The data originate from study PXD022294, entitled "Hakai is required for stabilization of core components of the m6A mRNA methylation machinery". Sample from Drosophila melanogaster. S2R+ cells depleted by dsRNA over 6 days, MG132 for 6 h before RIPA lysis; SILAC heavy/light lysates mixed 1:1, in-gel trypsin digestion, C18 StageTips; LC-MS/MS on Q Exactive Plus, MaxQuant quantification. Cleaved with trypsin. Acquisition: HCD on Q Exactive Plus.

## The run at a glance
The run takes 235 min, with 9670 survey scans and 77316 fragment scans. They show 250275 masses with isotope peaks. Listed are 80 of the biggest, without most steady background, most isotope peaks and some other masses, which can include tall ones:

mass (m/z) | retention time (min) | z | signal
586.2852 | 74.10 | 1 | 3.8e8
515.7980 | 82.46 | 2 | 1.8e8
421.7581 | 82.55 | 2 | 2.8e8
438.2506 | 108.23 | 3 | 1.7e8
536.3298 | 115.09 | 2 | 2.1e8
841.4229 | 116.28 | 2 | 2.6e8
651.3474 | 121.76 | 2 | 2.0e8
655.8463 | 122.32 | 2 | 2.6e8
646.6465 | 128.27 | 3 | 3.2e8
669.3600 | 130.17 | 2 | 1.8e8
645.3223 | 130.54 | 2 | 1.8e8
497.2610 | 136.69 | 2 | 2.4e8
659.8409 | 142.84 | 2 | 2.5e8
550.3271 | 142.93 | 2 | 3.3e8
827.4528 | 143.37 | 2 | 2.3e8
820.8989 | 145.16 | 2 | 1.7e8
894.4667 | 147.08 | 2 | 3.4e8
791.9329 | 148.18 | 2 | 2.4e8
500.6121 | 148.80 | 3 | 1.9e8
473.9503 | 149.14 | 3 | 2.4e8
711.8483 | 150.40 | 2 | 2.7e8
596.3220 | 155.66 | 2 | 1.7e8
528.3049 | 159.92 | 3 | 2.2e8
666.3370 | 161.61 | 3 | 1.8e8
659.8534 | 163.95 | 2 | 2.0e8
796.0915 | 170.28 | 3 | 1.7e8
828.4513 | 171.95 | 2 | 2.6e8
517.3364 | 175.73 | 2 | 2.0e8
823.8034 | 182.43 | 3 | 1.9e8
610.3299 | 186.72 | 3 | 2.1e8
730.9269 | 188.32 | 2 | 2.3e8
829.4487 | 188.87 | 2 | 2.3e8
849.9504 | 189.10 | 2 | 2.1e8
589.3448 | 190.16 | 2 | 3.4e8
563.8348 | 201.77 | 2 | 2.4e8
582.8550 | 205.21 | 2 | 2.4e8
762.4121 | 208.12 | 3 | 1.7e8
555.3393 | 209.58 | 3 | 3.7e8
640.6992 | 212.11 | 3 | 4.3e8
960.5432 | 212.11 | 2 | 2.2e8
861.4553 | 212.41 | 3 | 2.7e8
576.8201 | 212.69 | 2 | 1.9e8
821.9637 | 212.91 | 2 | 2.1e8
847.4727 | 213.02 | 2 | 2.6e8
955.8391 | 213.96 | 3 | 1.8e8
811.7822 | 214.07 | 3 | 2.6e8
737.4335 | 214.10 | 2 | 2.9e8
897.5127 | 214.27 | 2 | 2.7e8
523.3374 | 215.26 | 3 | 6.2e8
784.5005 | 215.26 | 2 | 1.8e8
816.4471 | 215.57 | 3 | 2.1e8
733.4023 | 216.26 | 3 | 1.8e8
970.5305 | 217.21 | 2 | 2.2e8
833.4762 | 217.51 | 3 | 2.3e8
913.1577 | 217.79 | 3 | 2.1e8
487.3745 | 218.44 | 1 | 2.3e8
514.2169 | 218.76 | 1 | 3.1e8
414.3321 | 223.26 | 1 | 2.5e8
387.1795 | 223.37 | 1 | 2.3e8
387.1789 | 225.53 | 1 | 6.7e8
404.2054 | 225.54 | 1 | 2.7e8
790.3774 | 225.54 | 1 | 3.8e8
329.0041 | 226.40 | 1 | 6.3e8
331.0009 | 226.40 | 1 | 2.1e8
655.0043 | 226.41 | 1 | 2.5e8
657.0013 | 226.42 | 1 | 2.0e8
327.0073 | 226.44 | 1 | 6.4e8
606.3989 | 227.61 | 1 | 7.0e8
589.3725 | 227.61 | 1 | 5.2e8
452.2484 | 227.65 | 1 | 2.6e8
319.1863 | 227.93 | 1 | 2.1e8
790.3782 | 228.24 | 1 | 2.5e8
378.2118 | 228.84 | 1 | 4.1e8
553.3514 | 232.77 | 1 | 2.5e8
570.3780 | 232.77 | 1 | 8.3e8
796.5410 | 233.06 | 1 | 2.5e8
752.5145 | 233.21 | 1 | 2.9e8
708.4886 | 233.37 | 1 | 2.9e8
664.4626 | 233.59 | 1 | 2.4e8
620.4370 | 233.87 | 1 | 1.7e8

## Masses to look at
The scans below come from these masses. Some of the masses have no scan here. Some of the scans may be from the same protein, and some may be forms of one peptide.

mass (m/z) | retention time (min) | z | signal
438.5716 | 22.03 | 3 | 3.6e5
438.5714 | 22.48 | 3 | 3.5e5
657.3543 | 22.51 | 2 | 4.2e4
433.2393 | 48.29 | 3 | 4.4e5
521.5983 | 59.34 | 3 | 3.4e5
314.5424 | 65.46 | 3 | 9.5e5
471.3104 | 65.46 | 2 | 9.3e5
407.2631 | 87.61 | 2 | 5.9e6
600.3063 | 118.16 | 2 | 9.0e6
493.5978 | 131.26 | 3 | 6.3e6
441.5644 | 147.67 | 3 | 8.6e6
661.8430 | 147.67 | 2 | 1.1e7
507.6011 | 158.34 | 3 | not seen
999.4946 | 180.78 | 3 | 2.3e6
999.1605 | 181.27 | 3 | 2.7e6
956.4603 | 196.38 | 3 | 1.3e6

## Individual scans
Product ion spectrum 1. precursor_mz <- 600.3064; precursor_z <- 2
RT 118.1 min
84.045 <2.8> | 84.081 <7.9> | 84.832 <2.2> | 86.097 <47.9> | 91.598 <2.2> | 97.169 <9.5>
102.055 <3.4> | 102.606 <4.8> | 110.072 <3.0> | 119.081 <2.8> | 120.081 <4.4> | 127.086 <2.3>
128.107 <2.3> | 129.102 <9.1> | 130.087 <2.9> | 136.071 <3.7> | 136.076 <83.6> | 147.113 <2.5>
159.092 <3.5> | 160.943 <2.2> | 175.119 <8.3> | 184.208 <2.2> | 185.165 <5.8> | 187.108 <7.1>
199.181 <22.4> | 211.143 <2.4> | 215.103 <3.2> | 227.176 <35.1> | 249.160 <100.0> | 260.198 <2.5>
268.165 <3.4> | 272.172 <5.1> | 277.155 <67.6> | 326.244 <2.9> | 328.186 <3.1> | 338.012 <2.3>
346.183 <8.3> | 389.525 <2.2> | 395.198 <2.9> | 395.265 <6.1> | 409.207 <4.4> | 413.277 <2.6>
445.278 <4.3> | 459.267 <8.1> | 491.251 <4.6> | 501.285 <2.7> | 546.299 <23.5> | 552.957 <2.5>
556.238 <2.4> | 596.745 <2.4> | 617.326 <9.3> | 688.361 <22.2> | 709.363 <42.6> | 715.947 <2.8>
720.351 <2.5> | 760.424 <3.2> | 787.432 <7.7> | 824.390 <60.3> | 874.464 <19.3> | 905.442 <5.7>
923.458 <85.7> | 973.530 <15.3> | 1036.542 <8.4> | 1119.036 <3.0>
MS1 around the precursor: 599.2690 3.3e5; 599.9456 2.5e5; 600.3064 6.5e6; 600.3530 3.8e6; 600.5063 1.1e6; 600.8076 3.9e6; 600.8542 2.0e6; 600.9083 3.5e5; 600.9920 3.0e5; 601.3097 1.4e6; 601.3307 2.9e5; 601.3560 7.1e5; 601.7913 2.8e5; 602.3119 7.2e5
Call: YLVDYSLGNR
Confidence: very strong
Not ruled out: -
Ion assignments: {"y1": 175.119, "y3": 346.183, "y4": 459.267, "y5": 546.299, "y6": 709.363, "y7": 824.390, "y8": 923.458, "y9": 1036.542, "b2": 277.155, "b4": 491.251, "y8-18": 905.442, "a2": 249.160, "internal VD-28": 187.108, "internal VD": 215.103, "internal LVD": 328.186, "immonium L/I": 86.097, "immonium Y": 136.076}
Likely co-fragmented peptide: LLVSVAGDGQLK [z=2] - y1 147.113, b2 227.176, y2 260.198, b3 326.244, b4 413.277, y4 445.278, y6 617.326, y7 688.361, y8 787.432, y9 874.464, y10 973.530

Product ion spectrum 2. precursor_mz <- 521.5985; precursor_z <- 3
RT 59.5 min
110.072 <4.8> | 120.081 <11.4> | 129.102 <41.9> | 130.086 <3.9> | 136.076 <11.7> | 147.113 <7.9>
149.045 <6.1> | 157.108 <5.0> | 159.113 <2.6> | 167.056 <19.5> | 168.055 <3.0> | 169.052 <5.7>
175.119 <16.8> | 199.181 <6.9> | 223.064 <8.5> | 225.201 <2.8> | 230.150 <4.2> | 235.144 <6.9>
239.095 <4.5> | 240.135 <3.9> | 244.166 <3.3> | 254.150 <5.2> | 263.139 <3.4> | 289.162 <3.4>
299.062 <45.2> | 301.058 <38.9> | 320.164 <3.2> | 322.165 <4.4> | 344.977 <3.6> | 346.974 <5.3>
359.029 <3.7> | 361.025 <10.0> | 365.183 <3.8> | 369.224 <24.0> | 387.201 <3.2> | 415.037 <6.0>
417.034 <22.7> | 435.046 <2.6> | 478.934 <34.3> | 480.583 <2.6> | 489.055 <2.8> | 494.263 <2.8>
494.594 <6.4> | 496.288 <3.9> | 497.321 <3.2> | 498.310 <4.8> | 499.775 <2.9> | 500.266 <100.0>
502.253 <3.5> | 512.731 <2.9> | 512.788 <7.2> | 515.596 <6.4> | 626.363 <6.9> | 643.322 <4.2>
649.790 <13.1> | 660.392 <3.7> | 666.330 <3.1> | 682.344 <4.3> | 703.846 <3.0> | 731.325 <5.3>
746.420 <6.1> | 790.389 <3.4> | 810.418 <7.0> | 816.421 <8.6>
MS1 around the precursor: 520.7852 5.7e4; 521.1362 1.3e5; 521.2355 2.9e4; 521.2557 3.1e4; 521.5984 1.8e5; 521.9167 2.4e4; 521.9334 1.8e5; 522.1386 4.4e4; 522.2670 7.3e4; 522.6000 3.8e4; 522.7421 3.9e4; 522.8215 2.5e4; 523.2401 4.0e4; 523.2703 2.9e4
Call: RPIEM[+15.9949]FM[+15.9949]EKPPR
Confidence: very strong
Not ruled out: -
Ion assignments: {"y1": 175.119, "y3": 369.224, "y4": 497.321, "y5": 626.363, "y6(2+)": 387.201, "y11(2+)": 703.846, "b4": 496.288, "b5": 643.322, "b5(2+)": 322.165, "b6": 790.389, "y1-18": 157.108, "b4-17(2+)": 240.135, "parent-64(3+)": 500.266, "parent-18(3+)": 515.596, "immonium F": 120.081}

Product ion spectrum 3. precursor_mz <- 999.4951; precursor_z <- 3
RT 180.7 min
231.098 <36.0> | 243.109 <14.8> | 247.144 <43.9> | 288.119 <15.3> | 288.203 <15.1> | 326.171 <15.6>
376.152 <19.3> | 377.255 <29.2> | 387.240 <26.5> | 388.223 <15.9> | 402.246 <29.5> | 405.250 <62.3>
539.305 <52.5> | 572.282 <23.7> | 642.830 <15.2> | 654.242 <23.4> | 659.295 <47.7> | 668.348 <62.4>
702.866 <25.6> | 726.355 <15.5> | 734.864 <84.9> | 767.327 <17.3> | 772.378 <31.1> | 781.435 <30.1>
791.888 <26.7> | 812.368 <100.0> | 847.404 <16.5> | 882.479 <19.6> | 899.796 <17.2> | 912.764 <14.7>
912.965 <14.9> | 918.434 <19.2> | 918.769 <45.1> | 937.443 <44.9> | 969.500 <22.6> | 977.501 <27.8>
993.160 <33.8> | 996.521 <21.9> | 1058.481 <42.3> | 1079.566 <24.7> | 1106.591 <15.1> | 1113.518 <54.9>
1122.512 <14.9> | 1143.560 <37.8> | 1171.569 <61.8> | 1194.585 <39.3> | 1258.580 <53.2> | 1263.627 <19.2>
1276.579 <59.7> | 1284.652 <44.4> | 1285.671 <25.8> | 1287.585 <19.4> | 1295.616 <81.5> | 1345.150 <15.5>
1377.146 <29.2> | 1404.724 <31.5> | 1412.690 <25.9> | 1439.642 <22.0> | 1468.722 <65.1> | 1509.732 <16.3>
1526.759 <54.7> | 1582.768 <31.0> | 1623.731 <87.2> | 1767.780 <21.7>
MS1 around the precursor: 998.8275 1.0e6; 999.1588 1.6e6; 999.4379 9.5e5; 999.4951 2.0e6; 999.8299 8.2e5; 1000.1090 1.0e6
Call: KIYPDYYDIIQNPIDM[+15.9949]NTIEHNIR isolated at M+2
Confidence: very strong
Not ruled out: -
Ion assignments: {"y2": 288.203, "y3": 402.246, "y4": 539.305, "y5": 668.348, "y6": 781.435, "y7": 882.479, "y8": 996.521, "y9": 1143.560, "y9(2+)": 572.282, "y10": 1258.580, "y12": 1468.722, "y12(2+)": 734.864, "y13": 1582.768, "y13(2+)": 791.888, "y21(2+)": 1295.616, "y22(2+)": 1377.146, "y22(3+)": 918.434, "b3": 405.250, "b8": 1058.481, "b9": 1171.569, "b10": 1284.652, "b10(2+)": 642.830, "b12": 1526.759, "y9-64": 1079.566, "y10-64": 1194.585, "y12-64": 1404.724, "y12-64(2+)": 702.866, "y12-17(2+)": 726.355, "y14-17(2+)": 847.404, "y22-64(2+)": 1345.150, "b3-18": 387.240, "b3-17": 388.223, "b12-17": 1509.732, "a3": 377.255, "parent-64(3+)": 977.501, "parent-17(3+)": 993.160, "internal QN": 243.109, "internal PID": 326.171, "internal YPD": 376.152, "internal PDYYD": 654.242, "internal PDYYDI": 767.327, "y22(3+) iso1": 918.769}

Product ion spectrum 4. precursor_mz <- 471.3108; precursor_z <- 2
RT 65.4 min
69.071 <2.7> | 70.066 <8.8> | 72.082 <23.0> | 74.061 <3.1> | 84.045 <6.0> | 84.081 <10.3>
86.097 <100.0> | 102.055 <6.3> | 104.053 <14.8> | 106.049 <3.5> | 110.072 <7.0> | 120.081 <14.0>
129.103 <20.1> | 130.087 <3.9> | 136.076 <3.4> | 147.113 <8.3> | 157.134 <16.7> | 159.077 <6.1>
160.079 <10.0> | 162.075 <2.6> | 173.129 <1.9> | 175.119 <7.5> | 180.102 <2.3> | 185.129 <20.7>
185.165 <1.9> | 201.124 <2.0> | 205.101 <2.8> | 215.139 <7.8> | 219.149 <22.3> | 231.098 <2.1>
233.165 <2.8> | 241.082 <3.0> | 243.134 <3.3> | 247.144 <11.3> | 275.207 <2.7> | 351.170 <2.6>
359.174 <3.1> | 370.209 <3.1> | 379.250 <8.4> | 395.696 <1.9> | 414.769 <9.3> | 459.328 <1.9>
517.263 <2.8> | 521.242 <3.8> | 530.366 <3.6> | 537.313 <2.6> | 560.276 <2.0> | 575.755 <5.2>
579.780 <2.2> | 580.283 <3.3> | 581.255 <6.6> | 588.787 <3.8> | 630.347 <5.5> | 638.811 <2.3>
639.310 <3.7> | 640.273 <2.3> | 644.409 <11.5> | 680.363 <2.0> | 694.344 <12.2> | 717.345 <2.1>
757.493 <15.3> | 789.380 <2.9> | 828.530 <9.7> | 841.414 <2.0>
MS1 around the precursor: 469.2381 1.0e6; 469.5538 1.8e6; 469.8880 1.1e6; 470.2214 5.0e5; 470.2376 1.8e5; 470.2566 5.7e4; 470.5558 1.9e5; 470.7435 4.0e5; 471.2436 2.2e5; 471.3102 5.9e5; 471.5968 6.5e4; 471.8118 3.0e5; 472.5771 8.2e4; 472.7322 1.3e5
Call: IAINAAIKK
Confidence: very strong
Not ruled out: -
Ion assignments: {"y1": 147.113, "y2": 275.207, "y4": 459.328, "y5": 530.366, "y6": 644.409, "y7": 757.493, "y7(2+)": 379.250, "y8": 828.530, "y8(2+)": 414.769, "b2": 185.129, "y1-18": 129.103, "y1-17": 130.087, "a2": 157.134, "internal AINA": 370.209, "immonium K-17": 84.081, "immonium L/I": 86.097}

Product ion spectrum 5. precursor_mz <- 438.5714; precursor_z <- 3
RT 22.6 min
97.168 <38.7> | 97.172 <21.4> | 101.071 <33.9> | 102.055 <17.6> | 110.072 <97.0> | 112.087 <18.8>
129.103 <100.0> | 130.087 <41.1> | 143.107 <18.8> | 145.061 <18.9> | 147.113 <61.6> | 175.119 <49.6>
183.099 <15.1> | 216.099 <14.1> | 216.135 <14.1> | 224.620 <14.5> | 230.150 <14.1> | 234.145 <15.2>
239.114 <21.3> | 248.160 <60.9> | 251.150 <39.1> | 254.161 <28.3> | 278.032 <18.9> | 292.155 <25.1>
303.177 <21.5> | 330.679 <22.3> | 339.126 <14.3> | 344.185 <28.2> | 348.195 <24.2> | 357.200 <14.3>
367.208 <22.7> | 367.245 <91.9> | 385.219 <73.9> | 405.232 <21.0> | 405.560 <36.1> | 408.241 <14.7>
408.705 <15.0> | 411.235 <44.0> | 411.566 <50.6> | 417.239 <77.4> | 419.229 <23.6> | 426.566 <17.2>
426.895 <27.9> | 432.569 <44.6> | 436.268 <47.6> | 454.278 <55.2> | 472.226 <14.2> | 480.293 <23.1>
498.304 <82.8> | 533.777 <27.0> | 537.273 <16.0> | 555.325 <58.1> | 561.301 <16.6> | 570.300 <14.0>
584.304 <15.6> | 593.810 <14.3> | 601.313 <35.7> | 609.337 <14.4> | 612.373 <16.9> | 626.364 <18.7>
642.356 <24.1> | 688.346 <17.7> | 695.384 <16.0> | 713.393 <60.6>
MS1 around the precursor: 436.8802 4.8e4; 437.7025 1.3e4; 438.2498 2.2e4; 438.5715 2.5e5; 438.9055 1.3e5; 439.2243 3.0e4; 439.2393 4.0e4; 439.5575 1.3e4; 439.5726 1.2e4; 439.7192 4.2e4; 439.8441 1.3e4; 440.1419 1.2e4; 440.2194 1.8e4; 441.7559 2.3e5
Call: RPISM[+15.9949]SQIHTK
Confidence: very strong
Not ruled out: -
Ion assignments: {"y1": 147.113, "y2": 248.160, "y3": 385.219, "y4": 498.304, "y5": 626.364, "y6": 713.393, "y6(2+)": 357.200, "b2": 254.161, "b3": 367.245, "b4": 454.278, "b5": 601.313, "b6": 688.346, "b7(2+)": 408.705, "b9(2+)": 533.777, "b10(2+)": 584.304, "y1-18": 129.103, "y1-17": 130.087, "y2-18": 230.150, "y3-18": 367.208, "y4-18": 480.293, "y5-17": 609.337, "y6-18": 695.384, "y6-18(2+)": 348.195, "y10-18(2+)": 570.300, "b3-18(2+)": 175.119, "b4-18": 436.268, "b5-18(2+)": 292.155, "parent-64(3+)": 417.239, "parent-18(3+)": 432.569, "internal SQ": 216.099, "internal HT": 239.114, "internal IH": 251.150, "immonium Q": 101.071, "immonium H": 110.072, "immonium R-17": 112.087}

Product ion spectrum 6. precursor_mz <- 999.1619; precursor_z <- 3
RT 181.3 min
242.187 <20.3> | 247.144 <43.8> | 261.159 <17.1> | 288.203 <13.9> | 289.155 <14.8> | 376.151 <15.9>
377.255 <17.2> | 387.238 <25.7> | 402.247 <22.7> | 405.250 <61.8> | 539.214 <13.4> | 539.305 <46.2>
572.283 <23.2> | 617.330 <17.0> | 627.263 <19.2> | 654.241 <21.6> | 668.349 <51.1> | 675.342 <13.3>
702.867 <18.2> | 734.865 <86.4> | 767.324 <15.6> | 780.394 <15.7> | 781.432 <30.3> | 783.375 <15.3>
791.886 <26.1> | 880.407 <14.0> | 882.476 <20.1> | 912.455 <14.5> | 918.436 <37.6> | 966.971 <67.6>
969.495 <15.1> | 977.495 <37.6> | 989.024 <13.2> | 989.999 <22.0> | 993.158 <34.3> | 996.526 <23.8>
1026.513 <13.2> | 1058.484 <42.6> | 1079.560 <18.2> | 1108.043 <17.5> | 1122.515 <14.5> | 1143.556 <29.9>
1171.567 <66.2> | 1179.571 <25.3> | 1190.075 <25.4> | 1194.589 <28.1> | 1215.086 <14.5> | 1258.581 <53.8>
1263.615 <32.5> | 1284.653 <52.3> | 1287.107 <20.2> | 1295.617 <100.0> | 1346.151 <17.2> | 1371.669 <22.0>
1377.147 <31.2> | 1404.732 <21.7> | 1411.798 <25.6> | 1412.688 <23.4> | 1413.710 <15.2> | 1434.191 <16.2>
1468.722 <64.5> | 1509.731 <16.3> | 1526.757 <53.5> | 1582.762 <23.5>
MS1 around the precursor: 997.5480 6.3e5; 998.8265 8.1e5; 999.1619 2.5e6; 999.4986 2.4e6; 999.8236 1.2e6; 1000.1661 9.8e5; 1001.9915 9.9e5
Call: KIYPDYYDIIQNPIDM[+15.9949]NTIEHNIR isolated at M+1
Confidence: very strong
Not ruled out: -
Ion assignments: {"y2": 288.203, "y3": 402.247, "y4": 539.305, "y5": 668.349, "y6": 781.432, "y7": 882.476, "y8": 996.526, "y9": 1143.556, "y9(2+)": 572.283, "y10": 1258.581, "y11": 1371.669, "y12": 1468.722, "y12(2+)": 734.865, "y13": 1582.762, "y13(2+)": 791.886, "y15(2+)": 912.455, "y17(2+)": 1026.513, "y18(2+)": 1108.043, "y21(2+)": 1295.617, "y22(2+)": 1377.147, "y22(3+)": 918.436, "b2": 242.187, "b3": 405.250, "b5": 617.330, "b6": 780.394, "b8": 1058.484, "b9": 1171.567, "b10": 1284.653, "b12": 1526.757, "y9-64": 1079.560, "y10-64": 1194.589, "y12-64": 1404.732, "y12-64(2+)": 702.867, "y13-17(2+)": 783.375, "y21-64(2+)": 1263.615, "y21-17(2+)": 1287.107, "b3-18": 387.238, "b12-17": 1509.731, "a3": 377.255, "parent-64(3+)": 977.495, "parent-17(3+)": 993.158, "internal YPD": 376.151, "internal YPDY": 539.214, "internal PDYYD": 654.241, "internal PDYYDI": 767.324}

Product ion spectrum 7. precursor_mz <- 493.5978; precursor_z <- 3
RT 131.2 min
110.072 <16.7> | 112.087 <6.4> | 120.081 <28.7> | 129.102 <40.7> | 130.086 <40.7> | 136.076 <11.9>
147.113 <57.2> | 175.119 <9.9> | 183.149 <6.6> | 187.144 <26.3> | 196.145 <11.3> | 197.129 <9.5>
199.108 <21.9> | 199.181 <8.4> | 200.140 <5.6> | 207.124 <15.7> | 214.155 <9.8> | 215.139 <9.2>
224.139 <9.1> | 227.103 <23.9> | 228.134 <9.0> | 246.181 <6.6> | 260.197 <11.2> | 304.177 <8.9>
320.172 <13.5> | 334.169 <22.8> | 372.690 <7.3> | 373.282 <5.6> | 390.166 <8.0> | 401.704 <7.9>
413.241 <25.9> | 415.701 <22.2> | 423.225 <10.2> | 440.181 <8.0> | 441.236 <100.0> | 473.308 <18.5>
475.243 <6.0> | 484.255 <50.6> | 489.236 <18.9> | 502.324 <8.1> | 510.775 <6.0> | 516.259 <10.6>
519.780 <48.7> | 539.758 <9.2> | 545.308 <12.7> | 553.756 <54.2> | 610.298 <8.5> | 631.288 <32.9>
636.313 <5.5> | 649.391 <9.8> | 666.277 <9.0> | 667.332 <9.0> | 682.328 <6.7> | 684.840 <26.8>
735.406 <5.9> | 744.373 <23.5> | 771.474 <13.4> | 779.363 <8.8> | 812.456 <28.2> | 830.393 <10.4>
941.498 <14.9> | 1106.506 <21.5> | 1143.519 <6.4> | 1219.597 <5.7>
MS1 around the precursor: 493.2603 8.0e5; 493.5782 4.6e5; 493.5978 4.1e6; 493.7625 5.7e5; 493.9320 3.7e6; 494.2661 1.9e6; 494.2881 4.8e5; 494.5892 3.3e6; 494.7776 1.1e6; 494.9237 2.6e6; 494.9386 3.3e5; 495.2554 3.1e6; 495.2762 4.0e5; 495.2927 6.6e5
Call: RFHPEYFELIK
Confidence: very strong
Not ruled out: -
Ion assignments: {"y1": 147.113, "y2": 260.197, "y3": 373.282, "y3(2+)": 187.144, "y4": 502.324, "y5": 649.391, "y6": 812.456, "y7": 941.498, "y8(2+)": 519.780, "b2": 304.177, "b3": 441.236, "b5": 667.332, "b5(2+)": 334.169, "b6": 830.393, "b6(2+)": 415.701, "b7(2+)": 489.236, "b8": 1106.506, "b8(2+)": 553.756, "b9": 1219.597, "b9(2+)": 610.298, "y1-18": 129.102, "y1-17": 130.086, "y8-18(2+)": 510.775, "b3-18": 423.225, "a3": 413.241, "internal PE-28": 199.108, "internal PE": 227.103, "internal PEY": 390.166, "internal EYF": 440.181, "internal PEYFE": 666.277, "internal PEYFEL": 779.363, "immonium H": 110.072, "immonium R-17": 112.087, "immonium F": 120.081, "immonium Y": 136.076}

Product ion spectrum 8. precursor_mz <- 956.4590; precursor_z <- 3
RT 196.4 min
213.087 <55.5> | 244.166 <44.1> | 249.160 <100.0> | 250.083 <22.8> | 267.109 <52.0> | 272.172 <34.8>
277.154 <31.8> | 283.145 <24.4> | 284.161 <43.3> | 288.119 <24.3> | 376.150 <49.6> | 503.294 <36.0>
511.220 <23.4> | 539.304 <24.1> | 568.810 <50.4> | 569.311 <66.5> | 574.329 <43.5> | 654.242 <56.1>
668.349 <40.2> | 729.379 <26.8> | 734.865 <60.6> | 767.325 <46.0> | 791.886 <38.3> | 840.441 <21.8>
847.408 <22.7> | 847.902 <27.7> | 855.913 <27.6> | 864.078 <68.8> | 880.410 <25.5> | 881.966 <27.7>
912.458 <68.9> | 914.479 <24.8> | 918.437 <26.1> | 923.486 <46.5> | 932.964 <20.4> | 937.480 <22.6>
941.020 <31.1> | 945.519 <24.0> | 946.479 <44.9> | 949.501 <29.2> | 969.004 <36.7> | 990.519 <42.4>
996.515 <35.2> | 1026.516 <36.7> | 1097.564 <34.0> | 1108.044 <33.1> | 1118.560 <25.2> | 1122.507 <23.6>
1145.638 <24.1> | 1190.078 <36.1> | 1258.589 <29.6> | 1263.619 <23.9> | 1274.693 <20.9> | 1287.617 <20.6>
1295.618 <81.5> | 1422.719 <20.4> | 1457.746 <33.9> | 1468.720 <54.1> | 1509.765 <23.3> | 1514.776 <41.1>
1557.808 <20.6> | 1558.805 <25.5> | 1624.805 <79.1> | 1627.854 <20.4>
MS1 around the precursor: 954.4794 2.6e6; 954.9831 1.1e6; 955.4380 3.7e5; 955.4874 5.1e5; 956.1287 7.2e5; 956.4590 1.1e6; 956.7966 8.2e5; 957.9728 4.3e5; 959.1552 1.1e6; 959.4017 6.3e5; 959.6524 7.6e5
Call: IYPDYYDIIQNPIDM[+15.9949]NTIEHNIR isolated at M+1
Confidence: very strong
Not ruled out: -
Ion assignments: {"y4": 539.304, "y5": 668.349, "y8": 996.515, "y10": 1258.589, "y12": 1468.720, "y12(2+)": 734.865, "y13(2+)": 791.886, "y14(2+)": 855.913, "y15(2+)": 912.458, "y16(2+)": 969.004, "y17(2+)": 1026.516, "y18(2+)": 1108.044, "y21(2+)": 1295.618, "y21(3+)": 864.078, "y22(3+)": 918.437, "b2": 277.154, "y14-17(2+)": 847.408, "y21-64(2+)": 1263.619, "a2": 249.160, "internal YPD": 376.150, "internal PDYYD": 654.242, "internal PDYYDI": 767.325, "y14-17(2+) iso1": 847.902}

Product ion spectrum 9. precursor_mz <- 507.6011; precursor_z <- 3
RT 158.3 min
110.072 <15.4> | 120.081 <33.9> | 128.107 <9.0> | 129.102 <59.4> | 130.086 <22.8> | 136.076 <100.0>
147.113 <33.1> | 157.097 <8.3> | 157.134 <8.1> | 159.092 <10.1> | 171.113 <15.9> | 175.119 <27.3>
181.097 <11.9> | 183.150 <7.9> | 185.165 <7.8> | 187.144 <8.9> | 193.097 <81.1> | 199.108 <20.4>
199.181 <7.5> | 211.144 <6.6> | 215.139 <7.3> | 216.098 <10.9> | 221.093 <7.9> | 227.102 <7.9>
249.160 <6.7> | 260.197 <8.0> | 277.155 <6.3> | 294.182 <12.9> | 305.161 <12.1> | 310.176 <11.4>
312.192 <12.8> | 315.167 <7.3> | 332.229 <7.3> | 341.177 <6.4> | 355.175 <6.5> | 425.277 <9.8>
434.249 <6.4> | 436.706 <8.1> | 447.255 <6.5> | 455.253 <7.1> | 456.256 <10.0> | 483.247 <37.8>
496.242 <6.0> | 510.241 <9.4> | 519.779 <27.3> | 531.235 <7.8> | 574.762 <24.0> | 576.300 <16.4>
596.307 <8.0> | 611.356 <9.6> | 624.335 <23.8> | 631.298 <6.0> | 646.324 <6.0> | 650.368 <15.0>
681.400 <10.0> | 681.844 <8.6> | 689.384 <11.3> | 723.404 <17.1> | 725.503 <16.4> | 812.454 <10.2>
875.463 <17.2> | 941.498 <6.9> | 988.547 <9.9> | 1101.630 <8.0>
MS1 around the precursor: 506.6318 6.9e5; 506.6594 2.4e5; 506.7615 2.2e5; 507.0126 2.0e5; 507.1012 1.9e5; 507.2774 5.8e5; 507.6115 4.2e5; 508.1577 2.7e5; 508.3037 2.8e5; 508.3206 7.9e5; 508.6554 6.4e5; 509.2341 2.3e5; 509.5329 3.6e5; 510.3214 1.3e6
Relative to scan 7, this peptide measures about 42.01 Da heavier. Shared peaks include scan 7's y1, y2, y3(2+), y6, y7 and y8(2+). Moved by the same mass, divided by the ion's charge: scan 7's b3 to 483.247, b5(2+) to 355.175, b6(2+) to 436.706, b7(2+) to 510.241, b8(2+) to 574.762.
Call: [+42.0106]-RFHPEYFELIK
Confidence: moderate
Not ruled out: -
Ion assignments: {"y1": 147.113, "y2": 260.197, "y3(2+)": 187.144, "y6": 812.454, "y7": 941.498, "y8(2+)": 519.779, "b3": 483.247, "b5(2+)": 355.175, "b6(2+)": 436.706, "b7(2+)": 510.241, "b8(2+)": 574.762, "b9(2+)": 631.298, "y1-18": 129.102, "y1-17": 130.086, "a3": 455.253, "immonium H": 110.072, "immonium F": 120.081, "immonium Y": 136.076}

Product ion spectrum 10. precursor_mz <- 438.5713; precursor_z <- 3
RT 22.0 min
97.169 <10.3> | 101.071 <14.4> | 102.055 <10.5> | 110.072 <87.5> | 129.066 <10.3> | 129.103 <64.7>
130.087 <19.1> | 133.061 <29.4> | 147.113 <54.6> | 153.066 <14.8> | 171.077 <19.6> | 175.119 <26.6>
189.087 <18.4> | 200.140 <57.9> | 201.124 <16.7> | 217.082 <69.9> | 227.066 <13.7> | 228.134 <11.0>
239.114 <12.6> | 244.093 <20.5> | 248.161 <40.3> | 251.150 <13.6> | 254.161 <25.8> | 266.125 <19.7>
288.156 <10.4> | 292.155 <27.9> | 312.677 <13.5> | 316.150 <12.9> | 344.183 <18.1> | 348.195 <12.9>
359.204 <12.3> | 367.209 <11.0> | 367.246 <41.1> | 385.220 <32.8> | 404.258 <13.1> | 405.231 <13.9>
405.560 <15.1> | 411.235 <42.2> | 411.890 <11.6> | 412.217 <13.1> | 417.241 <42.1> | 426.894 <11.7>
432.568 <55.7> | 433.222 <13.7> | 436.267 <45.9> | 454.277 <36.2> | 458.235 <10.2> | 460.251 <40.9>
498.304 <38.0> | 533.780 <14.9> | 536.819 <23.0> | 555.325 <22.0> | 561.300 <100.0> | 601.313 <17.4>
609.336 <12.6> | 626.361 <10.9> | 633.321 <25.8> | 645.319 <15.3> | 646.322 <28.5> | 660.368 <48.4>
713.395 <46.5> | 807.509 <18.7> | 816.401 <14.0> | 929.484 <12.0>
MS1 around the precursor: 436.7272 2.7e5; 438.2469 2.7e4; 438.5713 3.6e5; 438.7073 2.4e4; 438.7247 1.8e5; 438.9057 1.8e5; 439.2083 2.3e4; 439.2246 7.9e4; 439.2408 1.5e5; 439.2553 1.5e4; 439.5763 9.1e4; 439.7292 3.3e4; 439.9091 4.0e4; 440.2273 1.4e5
The same precursor as scan 5. Recurring here: scan 5's b5, b9(2+), y1, y2, y3, y4, y5 and y6.
Call: RPISM[+15.9949]SQIHTK
Confidence: very strong
Not ruled out: -
Ion assignments: {"y1": 147.113, "y2": 248.161, "y3": 385.220, "y4": 498.304, "y5": 626.361, "y6": 713.395, "b2": 254.161, "b3": 367.246, "b4": 454.277, "b5": 601.313, "b7": 816.401, "b8": 929.484, "b9(2+)": 533.780, "y1-18": 129.103, "y1-17": 130.087, "y3-18": 367.209, "y5-17": 609.336, "y6-18(2+)": 348.195, "b3-18(2+)": 175.119, "b4-18": 436.267, "b5-18(2+)": 292.155, "parent-64(3+)": 417.241, "parent-18(3+)": 432.568, "internal IS": 201.124, "internal HT": 239.114, "internal IH": 251.150, "immonium Q": 101.071, "immonium H": 110.072}

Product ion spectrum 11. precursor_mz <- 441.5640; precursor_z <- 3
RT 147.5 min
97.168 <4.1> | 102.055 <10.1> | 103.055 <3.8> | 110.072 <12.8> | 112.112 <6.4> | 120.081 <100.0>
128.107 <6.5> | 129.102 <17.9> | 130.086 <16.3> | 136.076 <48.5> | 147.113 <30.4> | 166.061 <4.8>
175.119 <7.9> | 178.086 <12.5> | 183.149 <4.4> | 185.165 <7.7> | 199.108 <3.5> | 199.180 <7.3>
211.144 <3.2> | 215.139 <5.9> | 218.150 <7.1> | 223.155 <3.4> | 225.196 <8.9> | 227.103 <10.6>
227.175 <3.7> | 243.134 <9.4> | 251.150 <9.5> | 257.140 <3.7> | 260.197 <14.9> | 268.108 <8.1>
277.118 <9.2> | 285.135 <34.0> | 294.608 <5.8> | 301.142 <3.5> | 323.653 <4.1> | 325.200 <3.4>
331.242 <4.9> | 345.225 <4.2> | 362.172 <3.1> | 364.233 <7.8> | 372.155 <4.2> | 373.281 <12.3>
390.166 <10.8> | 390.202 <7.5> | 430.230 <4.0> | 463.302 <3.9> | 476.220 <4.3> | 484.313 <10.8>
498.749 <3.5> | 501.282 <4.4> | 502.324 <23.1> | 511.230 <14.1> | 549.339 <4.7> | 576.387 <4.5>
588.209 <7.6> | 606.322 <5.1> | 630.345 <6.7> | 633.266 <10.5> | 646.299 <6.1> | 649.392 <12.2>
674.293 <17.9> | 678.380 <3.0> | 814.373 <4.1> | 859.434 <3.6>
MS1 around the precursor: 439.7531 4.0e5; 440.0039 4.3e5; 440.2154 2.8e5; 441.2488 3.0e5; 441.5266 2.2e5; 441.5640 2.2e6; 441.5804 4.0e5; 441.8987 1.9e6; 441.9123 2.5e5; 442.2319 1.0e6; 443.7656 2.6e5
Relative to scan 7, this peptide measures about 156.10 Da lighter. Shared peaks include scan 7's y1, y2, y3, y4 and y5. Moved by the same mass: scan 7's b3 to 285.135 (b2 here), b5 to 511.230 (b4 here), b6 to 674.293 (b5 here).
Call: FHPEYFELIK
Confidence: very strong
Not ruled out: -
Ion assignments: {"y1": 147.113, "y2": 260.197, "y3": 373.281, "y4": 502.324, "y5": 649.392, "y5(2+)": 325.200, "b2": 285.135, "b4": 511.230, "b5": 674.293, "y1-18": 129.102, "y1-17": 130.086, "y4-18": 484.313, "a2": 257.140, "a5": 646.299, "internal PE-28": 199.108, "internal LI-28": 199.180, "internal EL-28": 215.139, "internal PE": 227.103, "internal LI": 227.175, "internal EL": 243.134, "internal FE": 277.118, "internal PEY-18": 372.155, "internal PEY": 390.166, "internal FEL": 390.202, "immonium E": 102.055, "immonium H": 110.072, "immonium F": 120.081, "immonium Y": 136.076}

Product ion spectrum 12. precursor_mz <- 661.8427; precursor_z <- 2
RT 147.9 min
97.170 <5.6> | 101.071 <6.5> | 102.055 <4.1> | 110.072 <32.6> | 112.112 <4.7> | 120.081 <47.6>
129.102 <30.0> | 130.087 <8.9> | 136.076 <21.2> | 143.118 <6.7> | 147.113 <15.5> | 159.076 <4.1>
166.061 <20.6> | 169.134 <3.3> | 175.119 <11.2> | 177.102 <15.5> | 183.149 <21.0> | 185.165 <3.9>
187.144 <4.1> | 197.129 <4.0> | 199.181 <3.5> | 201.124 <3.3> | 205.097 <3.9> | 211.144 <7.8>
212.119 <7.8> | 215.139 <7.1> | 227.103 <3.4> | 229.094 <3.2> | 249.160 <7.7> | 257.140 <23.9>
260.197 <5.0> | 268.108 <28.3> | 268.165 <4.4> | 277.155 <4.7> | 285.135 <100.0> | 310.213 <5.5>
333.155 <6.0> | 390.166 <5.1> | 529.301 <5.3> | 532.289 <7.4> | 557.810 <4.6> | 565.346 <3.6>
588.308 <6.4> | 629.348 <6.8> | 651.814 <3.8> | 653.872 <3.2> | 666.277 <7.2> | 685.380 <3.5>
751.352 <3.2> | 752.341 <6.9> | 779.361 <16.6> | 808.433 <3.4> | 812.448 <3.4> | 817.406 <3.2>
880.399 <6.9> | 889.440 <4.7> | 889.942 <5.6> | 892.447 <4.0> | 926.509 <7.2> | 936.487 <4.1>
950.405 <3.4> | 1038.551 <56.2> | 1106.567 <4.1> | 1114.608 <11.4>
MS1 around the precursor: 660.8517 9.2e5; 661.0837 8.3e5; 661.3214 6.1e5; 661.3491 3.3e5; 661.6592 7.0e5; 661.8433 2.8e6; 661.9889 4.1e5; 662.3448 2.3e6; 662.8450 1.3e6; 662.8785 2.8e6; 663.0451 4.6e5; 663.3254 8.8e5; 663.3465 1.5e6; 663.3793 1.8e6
The same neutral mass as scan 11, at another charge and at about the same time. Shared peaks include that scan's b2, y1 and y2.
Call: FHPEYFELIK
Confidence: very strong
Not ruled out: -
Ion assignments: {"y1": 147.113, "y2": 260.197, "y6": 812.448, "y8": 1038.551, "y9(2+)": 588.308, "b2": 285.135, "b7": 950.405, "y1-18": 129.102, "y1-17": 130.087, "a2": 257.140, "internal PE": 227.103, "internal PEY": 390.166, "internal PEYFE": 666.277, "internal PEYFEL": 779.361, "immonium E": 102.055, "immonium H": 110.072, "immonium F": 120.081, "immonium Y": 136.076}

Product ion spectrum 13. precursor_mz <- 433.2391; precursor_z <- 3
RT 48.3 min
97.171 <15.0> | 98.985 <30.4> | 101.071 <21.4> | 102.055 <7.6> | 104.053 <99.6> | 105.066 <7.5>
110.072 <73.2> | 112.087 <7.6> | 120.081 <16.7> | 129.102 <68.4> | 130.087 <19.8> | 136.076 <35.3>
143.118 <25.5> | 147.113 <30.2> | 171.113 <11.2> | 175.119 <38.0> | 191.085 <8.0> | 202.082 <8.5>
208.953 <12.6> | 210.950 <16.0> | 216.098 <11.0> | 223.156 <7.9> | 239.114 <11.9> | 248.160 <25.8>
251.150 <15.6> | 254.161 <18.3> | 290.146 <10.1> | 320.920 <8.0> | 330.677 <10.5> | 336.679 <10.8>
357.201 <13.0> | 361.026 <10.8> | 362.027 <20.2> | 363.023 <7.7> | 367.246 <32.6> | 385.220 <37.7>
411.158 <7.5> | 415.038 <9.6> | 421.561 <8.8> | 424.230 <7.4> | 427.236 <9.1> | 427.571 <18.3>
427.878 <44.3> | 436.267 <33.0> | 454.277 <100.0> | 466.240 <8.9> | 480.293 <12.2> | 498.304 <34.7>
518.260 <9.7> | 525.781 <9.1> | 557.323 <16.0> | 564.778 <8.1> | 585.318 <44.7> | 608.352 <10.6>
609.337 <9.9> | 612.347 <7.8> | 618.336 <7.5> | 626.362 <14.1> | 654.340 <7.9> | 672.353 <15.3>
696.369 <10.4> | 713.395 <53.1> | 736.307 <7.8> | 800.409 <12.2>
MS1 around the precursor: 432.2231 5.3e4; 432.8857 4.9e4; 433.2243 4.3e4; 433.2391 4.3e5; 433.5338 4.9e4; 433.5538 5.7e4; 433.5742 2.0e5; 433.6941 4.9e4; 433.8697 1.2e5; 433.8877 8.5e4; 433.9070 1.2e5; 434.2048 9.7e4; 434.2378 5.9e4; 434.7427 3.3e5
Against scan 10, this peptide measures about 16.00 Da lighter. The peaks in common include that scan's b3, b4, y1, y2, y3, y4, y5 and y6. Moved by the same mass, divided by the ion's charge: scan 10's b5 to 585.318, b7 to 800.409, b9(2+) to 525.781.
Call: RPISMSQIHTK
Confidence: very strong
Not ruled out: -
Ion assignments: {"y1": 147.113, "y2": 248.160, "y3": 385.220, "y4": 498.304, "y5": 626.362, "y6": 713.395, "y6(2+)": 357.201, "y8(2+)": 466.240, "b2": 254.161, "b3": 367.246, "b4": 454.277, "b5": 585.318, "b6": 672.353, "b6(2+)": 336.679, "b7": 800.409, "b9(2+)": 525.781, "y1-18": 129.102, "y1-17": 130.087, "y4-18": 480.293, "y5-18": 608.352, "y5-17": 609.337, "y6-17": 696.369, "b3-18(2+)": 175.119, "b4-18": 436.267, "b6-18": 654.340, "a5": 557.323, "parent-18(3+)": 427.236, "internal SQ": 216.098, "internal IH-28": 223.156, "internal HT": 239.114, "internal IH": 251.150, "immonium Q": 101.071, "immonium M": 104.053, "immonium H": 110.072, "immonium R-17": 112.087}

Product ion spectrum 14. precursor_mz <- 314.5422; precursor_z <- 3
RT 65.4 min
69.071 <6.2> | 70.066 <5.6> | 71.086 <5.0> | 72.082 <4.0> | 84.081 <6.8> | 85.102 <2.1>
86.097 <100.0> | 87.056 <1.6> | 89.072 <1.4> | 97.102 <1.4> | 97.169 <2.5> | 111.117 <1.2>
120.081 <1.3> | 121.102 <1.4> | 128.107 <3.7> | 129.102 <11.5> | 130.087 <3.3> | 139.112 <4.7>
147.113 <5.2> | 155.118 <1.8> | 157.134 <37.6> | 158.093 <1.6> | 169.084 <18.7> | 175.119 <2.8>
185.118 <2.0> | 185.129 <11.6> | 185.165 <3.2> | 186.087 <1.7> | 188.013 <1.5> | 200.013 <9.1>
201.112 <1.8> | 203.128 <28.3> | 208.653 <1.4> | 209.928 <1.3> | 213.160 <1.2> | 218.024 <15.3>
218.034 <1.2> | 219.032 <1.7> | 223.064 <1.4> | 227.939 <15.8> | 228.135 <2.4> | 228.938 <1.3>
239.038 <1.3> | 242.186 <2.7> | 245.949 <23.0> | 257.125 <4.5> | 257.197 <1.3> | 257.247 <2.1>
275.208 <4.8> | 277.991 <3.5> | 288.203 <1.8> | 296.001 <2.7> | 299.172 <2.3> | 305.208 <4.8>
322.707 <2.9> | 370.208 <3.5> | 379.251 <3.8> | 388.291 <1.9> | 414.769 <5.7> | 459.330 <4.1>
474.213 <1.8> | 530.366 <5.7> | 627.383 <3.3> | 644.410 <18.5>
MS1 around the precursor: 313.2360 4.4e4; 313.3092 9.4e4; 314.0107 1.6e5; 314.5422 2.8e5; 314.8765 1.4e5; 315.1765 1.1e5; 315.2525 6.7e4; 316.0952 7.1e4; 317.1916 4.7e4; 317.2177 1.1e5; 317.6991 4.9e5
The same neutral mass as scan 4, in a different charge state and at about the same time. The peaks in common include that scan's b2, y1, y2, y4, y5, y6, y7(2+) and y8(2+).
Call: IAINAAIKK
Confidence: very strong
Not ruled out: -
Ion assignments: {"y1": 147.113, "y2": 275.208, "y3": 388.291, "y4": 459.330, "y5": 530.366, "y6": 644.410, "y6(2+)": 322.707, "y7(2+)": 379.251, "y8(2+)": 414.769, "b2": 185.129, "y1-18": 129.102, "y1-17": 130.087, "y2-18": 257.197, "y6-17": 627.383, "a2": 157.134, "internal NA-28": 158.093, "internal NA": 186.087, "internal IN": 228.135, "internal IK": 242.186, "internal NAA": 257.125, "internal AIN": 299.172, "internal AINA": 370.208, "immonium K-17": 84.081, "immonium L/I": 86.097, "immonium N": 87.056}

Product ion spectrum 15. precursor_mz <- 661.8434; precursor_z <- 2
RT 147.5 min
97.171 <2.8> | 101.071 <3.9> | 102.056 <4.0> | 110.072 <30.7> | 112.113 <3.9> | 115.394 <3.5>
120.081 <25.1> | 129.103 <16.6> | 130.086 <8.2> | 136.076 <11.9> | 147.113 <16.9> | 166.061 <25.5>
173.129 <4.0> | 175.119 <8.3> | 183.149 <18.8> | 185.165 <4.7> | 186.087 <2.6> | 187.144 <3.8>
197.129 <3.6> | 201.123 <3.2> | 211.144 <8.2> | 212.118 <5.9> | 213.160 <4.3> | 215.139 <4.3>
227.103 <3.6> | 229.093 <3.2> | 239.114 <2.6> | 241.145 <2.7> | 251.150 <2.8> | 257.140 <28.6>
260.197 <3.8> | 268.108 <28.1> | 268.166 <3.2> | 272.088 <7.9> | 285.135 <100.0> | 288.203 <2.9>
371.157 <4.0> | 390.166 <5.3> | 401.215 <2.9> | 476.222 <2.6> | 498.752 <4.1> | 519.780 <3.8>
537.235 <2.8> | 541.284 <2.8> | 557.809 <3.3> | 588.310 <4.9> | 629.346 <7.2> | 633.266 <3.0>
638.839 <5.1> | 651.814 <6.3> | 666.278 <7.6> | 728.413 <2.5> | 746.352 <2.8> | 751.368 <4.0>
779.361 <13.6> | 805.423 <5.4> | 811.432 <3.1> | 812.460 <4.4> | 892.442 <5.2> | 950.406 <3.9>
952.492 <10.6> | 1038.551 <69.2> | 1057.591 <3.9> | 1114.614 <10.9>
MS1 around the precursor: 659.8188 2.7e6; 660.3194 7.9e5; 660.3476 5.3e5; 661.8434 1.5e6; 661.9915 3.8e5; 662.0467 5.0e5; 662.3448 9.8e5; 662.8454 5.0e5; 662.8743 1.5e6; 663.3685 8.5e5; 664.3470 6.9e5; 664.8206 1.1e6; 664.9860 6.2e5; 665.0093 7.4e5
The same precursor as scan 12 and at about the same time. Shared peaks include scan 12's b2, b7, y1, y2, y6, y8 and y9(2+).
Call: FHPEYFELIK
Confidence: very strong
Not ruled out: -
Ion assignments: {"y1": 147.113, "y2": 260.197, "y6": 812.460, "y8": 1038.551, "y8(2+)": 519.780, "y9(2+)": 588.310, "b2": 285.135, "b7": 950.406, "y1-18": 129.103, "y1-17": 130.086, "a2": 257.140, "internal PE": 227.103, "internal PEY": 390.166, "internal PEYF": 537.235, "internal PEYFE": 666.278, "internal PEYFEL": 779.361, "immonium E": 102.056, "immonium H": 110.072, "immonium F": 120.081, "immonium Y": 136.076}

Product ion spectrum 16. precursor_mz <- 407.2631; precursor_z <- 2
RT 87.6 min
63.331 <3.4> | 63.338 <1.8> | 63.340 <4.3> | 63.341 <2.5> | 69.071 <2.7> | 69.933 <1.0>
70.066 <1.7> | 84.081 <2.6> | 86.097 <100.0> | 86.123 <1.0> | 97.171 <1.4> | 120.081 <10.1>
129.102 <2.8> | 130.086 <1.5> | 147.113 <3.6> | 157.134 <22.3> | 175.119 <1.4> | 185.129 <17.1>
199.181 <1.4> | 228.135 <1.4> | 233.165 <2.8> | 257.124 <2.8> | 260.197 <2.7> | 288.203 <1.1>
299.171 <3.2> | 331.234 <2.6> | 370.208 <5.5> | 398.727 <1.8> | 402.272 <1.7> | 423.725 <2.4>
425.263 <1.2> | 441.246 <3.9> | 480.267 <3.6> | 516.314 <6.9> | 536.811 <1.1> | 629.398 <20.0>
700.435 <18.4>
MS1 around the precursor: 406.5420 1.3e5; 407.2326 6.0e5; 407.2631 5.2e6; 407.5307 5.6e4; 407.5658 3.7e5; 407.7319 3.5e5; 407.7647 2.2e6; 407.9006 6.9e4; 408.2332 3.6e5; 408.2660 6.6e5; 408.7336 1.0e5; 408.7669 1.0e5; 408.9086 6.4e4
Compared with scan 14, the neutral mass is about 128.09 Da lighter. The peaks in common include scan 14's b2 and y1. Shifted by that mass: scan 14's y3 to 260.197 (y2 here), y4 to 331.234 (y3 here), y5 to 402.272 (y4 here), y6 to 516.314 (y5 here).
Call: IAINAAIK
Confidence: very strong
Not ruled out: -
Ion assignments: {"y1": 147.113, "y2": 260.197, "y3": 331.234, "y4": 402.272, "y5": 516.314, "y6": 629.398, "y7": 700.435, "b2": 185.129, "y1-18": 129.102, "y1-17": 130.086, "a2": 157.134, "internal IN": 228.135, "internal NAA": 257.124, "internal AIN": 299.171, "internal AINA": 370.208, "immonium K-17": 84.081, "immonium L/I": 86.097}

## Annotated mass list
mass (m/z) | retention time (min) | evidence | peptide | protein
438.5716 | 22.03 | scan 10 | RPISM[+15.9949]SQIHTK | polybromo-RA
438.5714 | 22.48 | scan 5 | RPISM[+15.9949]SQIHTK | polybromo-RA
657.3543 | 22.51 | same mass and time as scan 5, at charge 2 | RPISM[+15.9949]SQIHTK | polybromo-RA
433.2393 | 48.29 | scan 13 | RPISMSQIHTK | polybromo-RA
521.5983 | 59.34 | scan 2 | RPIEM[+15.9949]FM[+15.9949]EKPPR | polybromo-RA
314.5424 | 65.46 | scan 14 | IAINAAIKK | polybromo-RA
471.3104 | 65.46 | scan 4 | IAINAAIKK | polybromo-RA
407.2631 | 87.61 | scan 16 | IAINAAIK | polybromo-RA
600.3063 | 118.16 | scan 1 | YLVDYSLGNR | polybromo-RA
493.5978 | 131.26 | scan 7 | RFHPEYFELIK | polybromo-RA
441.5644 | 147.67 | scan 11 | FHPEYFELIK | polybromo-RA
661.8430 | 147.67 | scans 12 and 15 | FHPEYFELIK | polybromo-RA
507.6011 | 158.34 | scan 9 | [+42.0106]-RFHPEYFELIK (uncertain) | polybromo-RA, if the peptide is right
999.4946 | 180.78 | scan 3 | KIYPDYYDIIQNPIDM[+15.9949]NTIEHNIR isolated at M+2 | polybromo-RA
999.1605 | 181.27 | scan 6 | KIYPDYYDIIQNPIDM[+15.9949]NTIEHNIR isolated at M+1 | polybromo-RA
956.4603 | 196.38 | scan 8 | IYPDYYDIIQNPIDM[+15.9949]NTIEHNIR isolated at M+1 | polybromo-RA

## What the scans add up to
- Scans 1, 2, 3, 4, 5, 6, 7, 8, 10, 11, 12, 13, 14, 15 and 16: 9 peptides of FI03643p (polybromo-RA, B7FNJ0). These scans cover residues 400-421, 532-540 and 548-593 of its 1680 residues. Scan 9 may belong here too.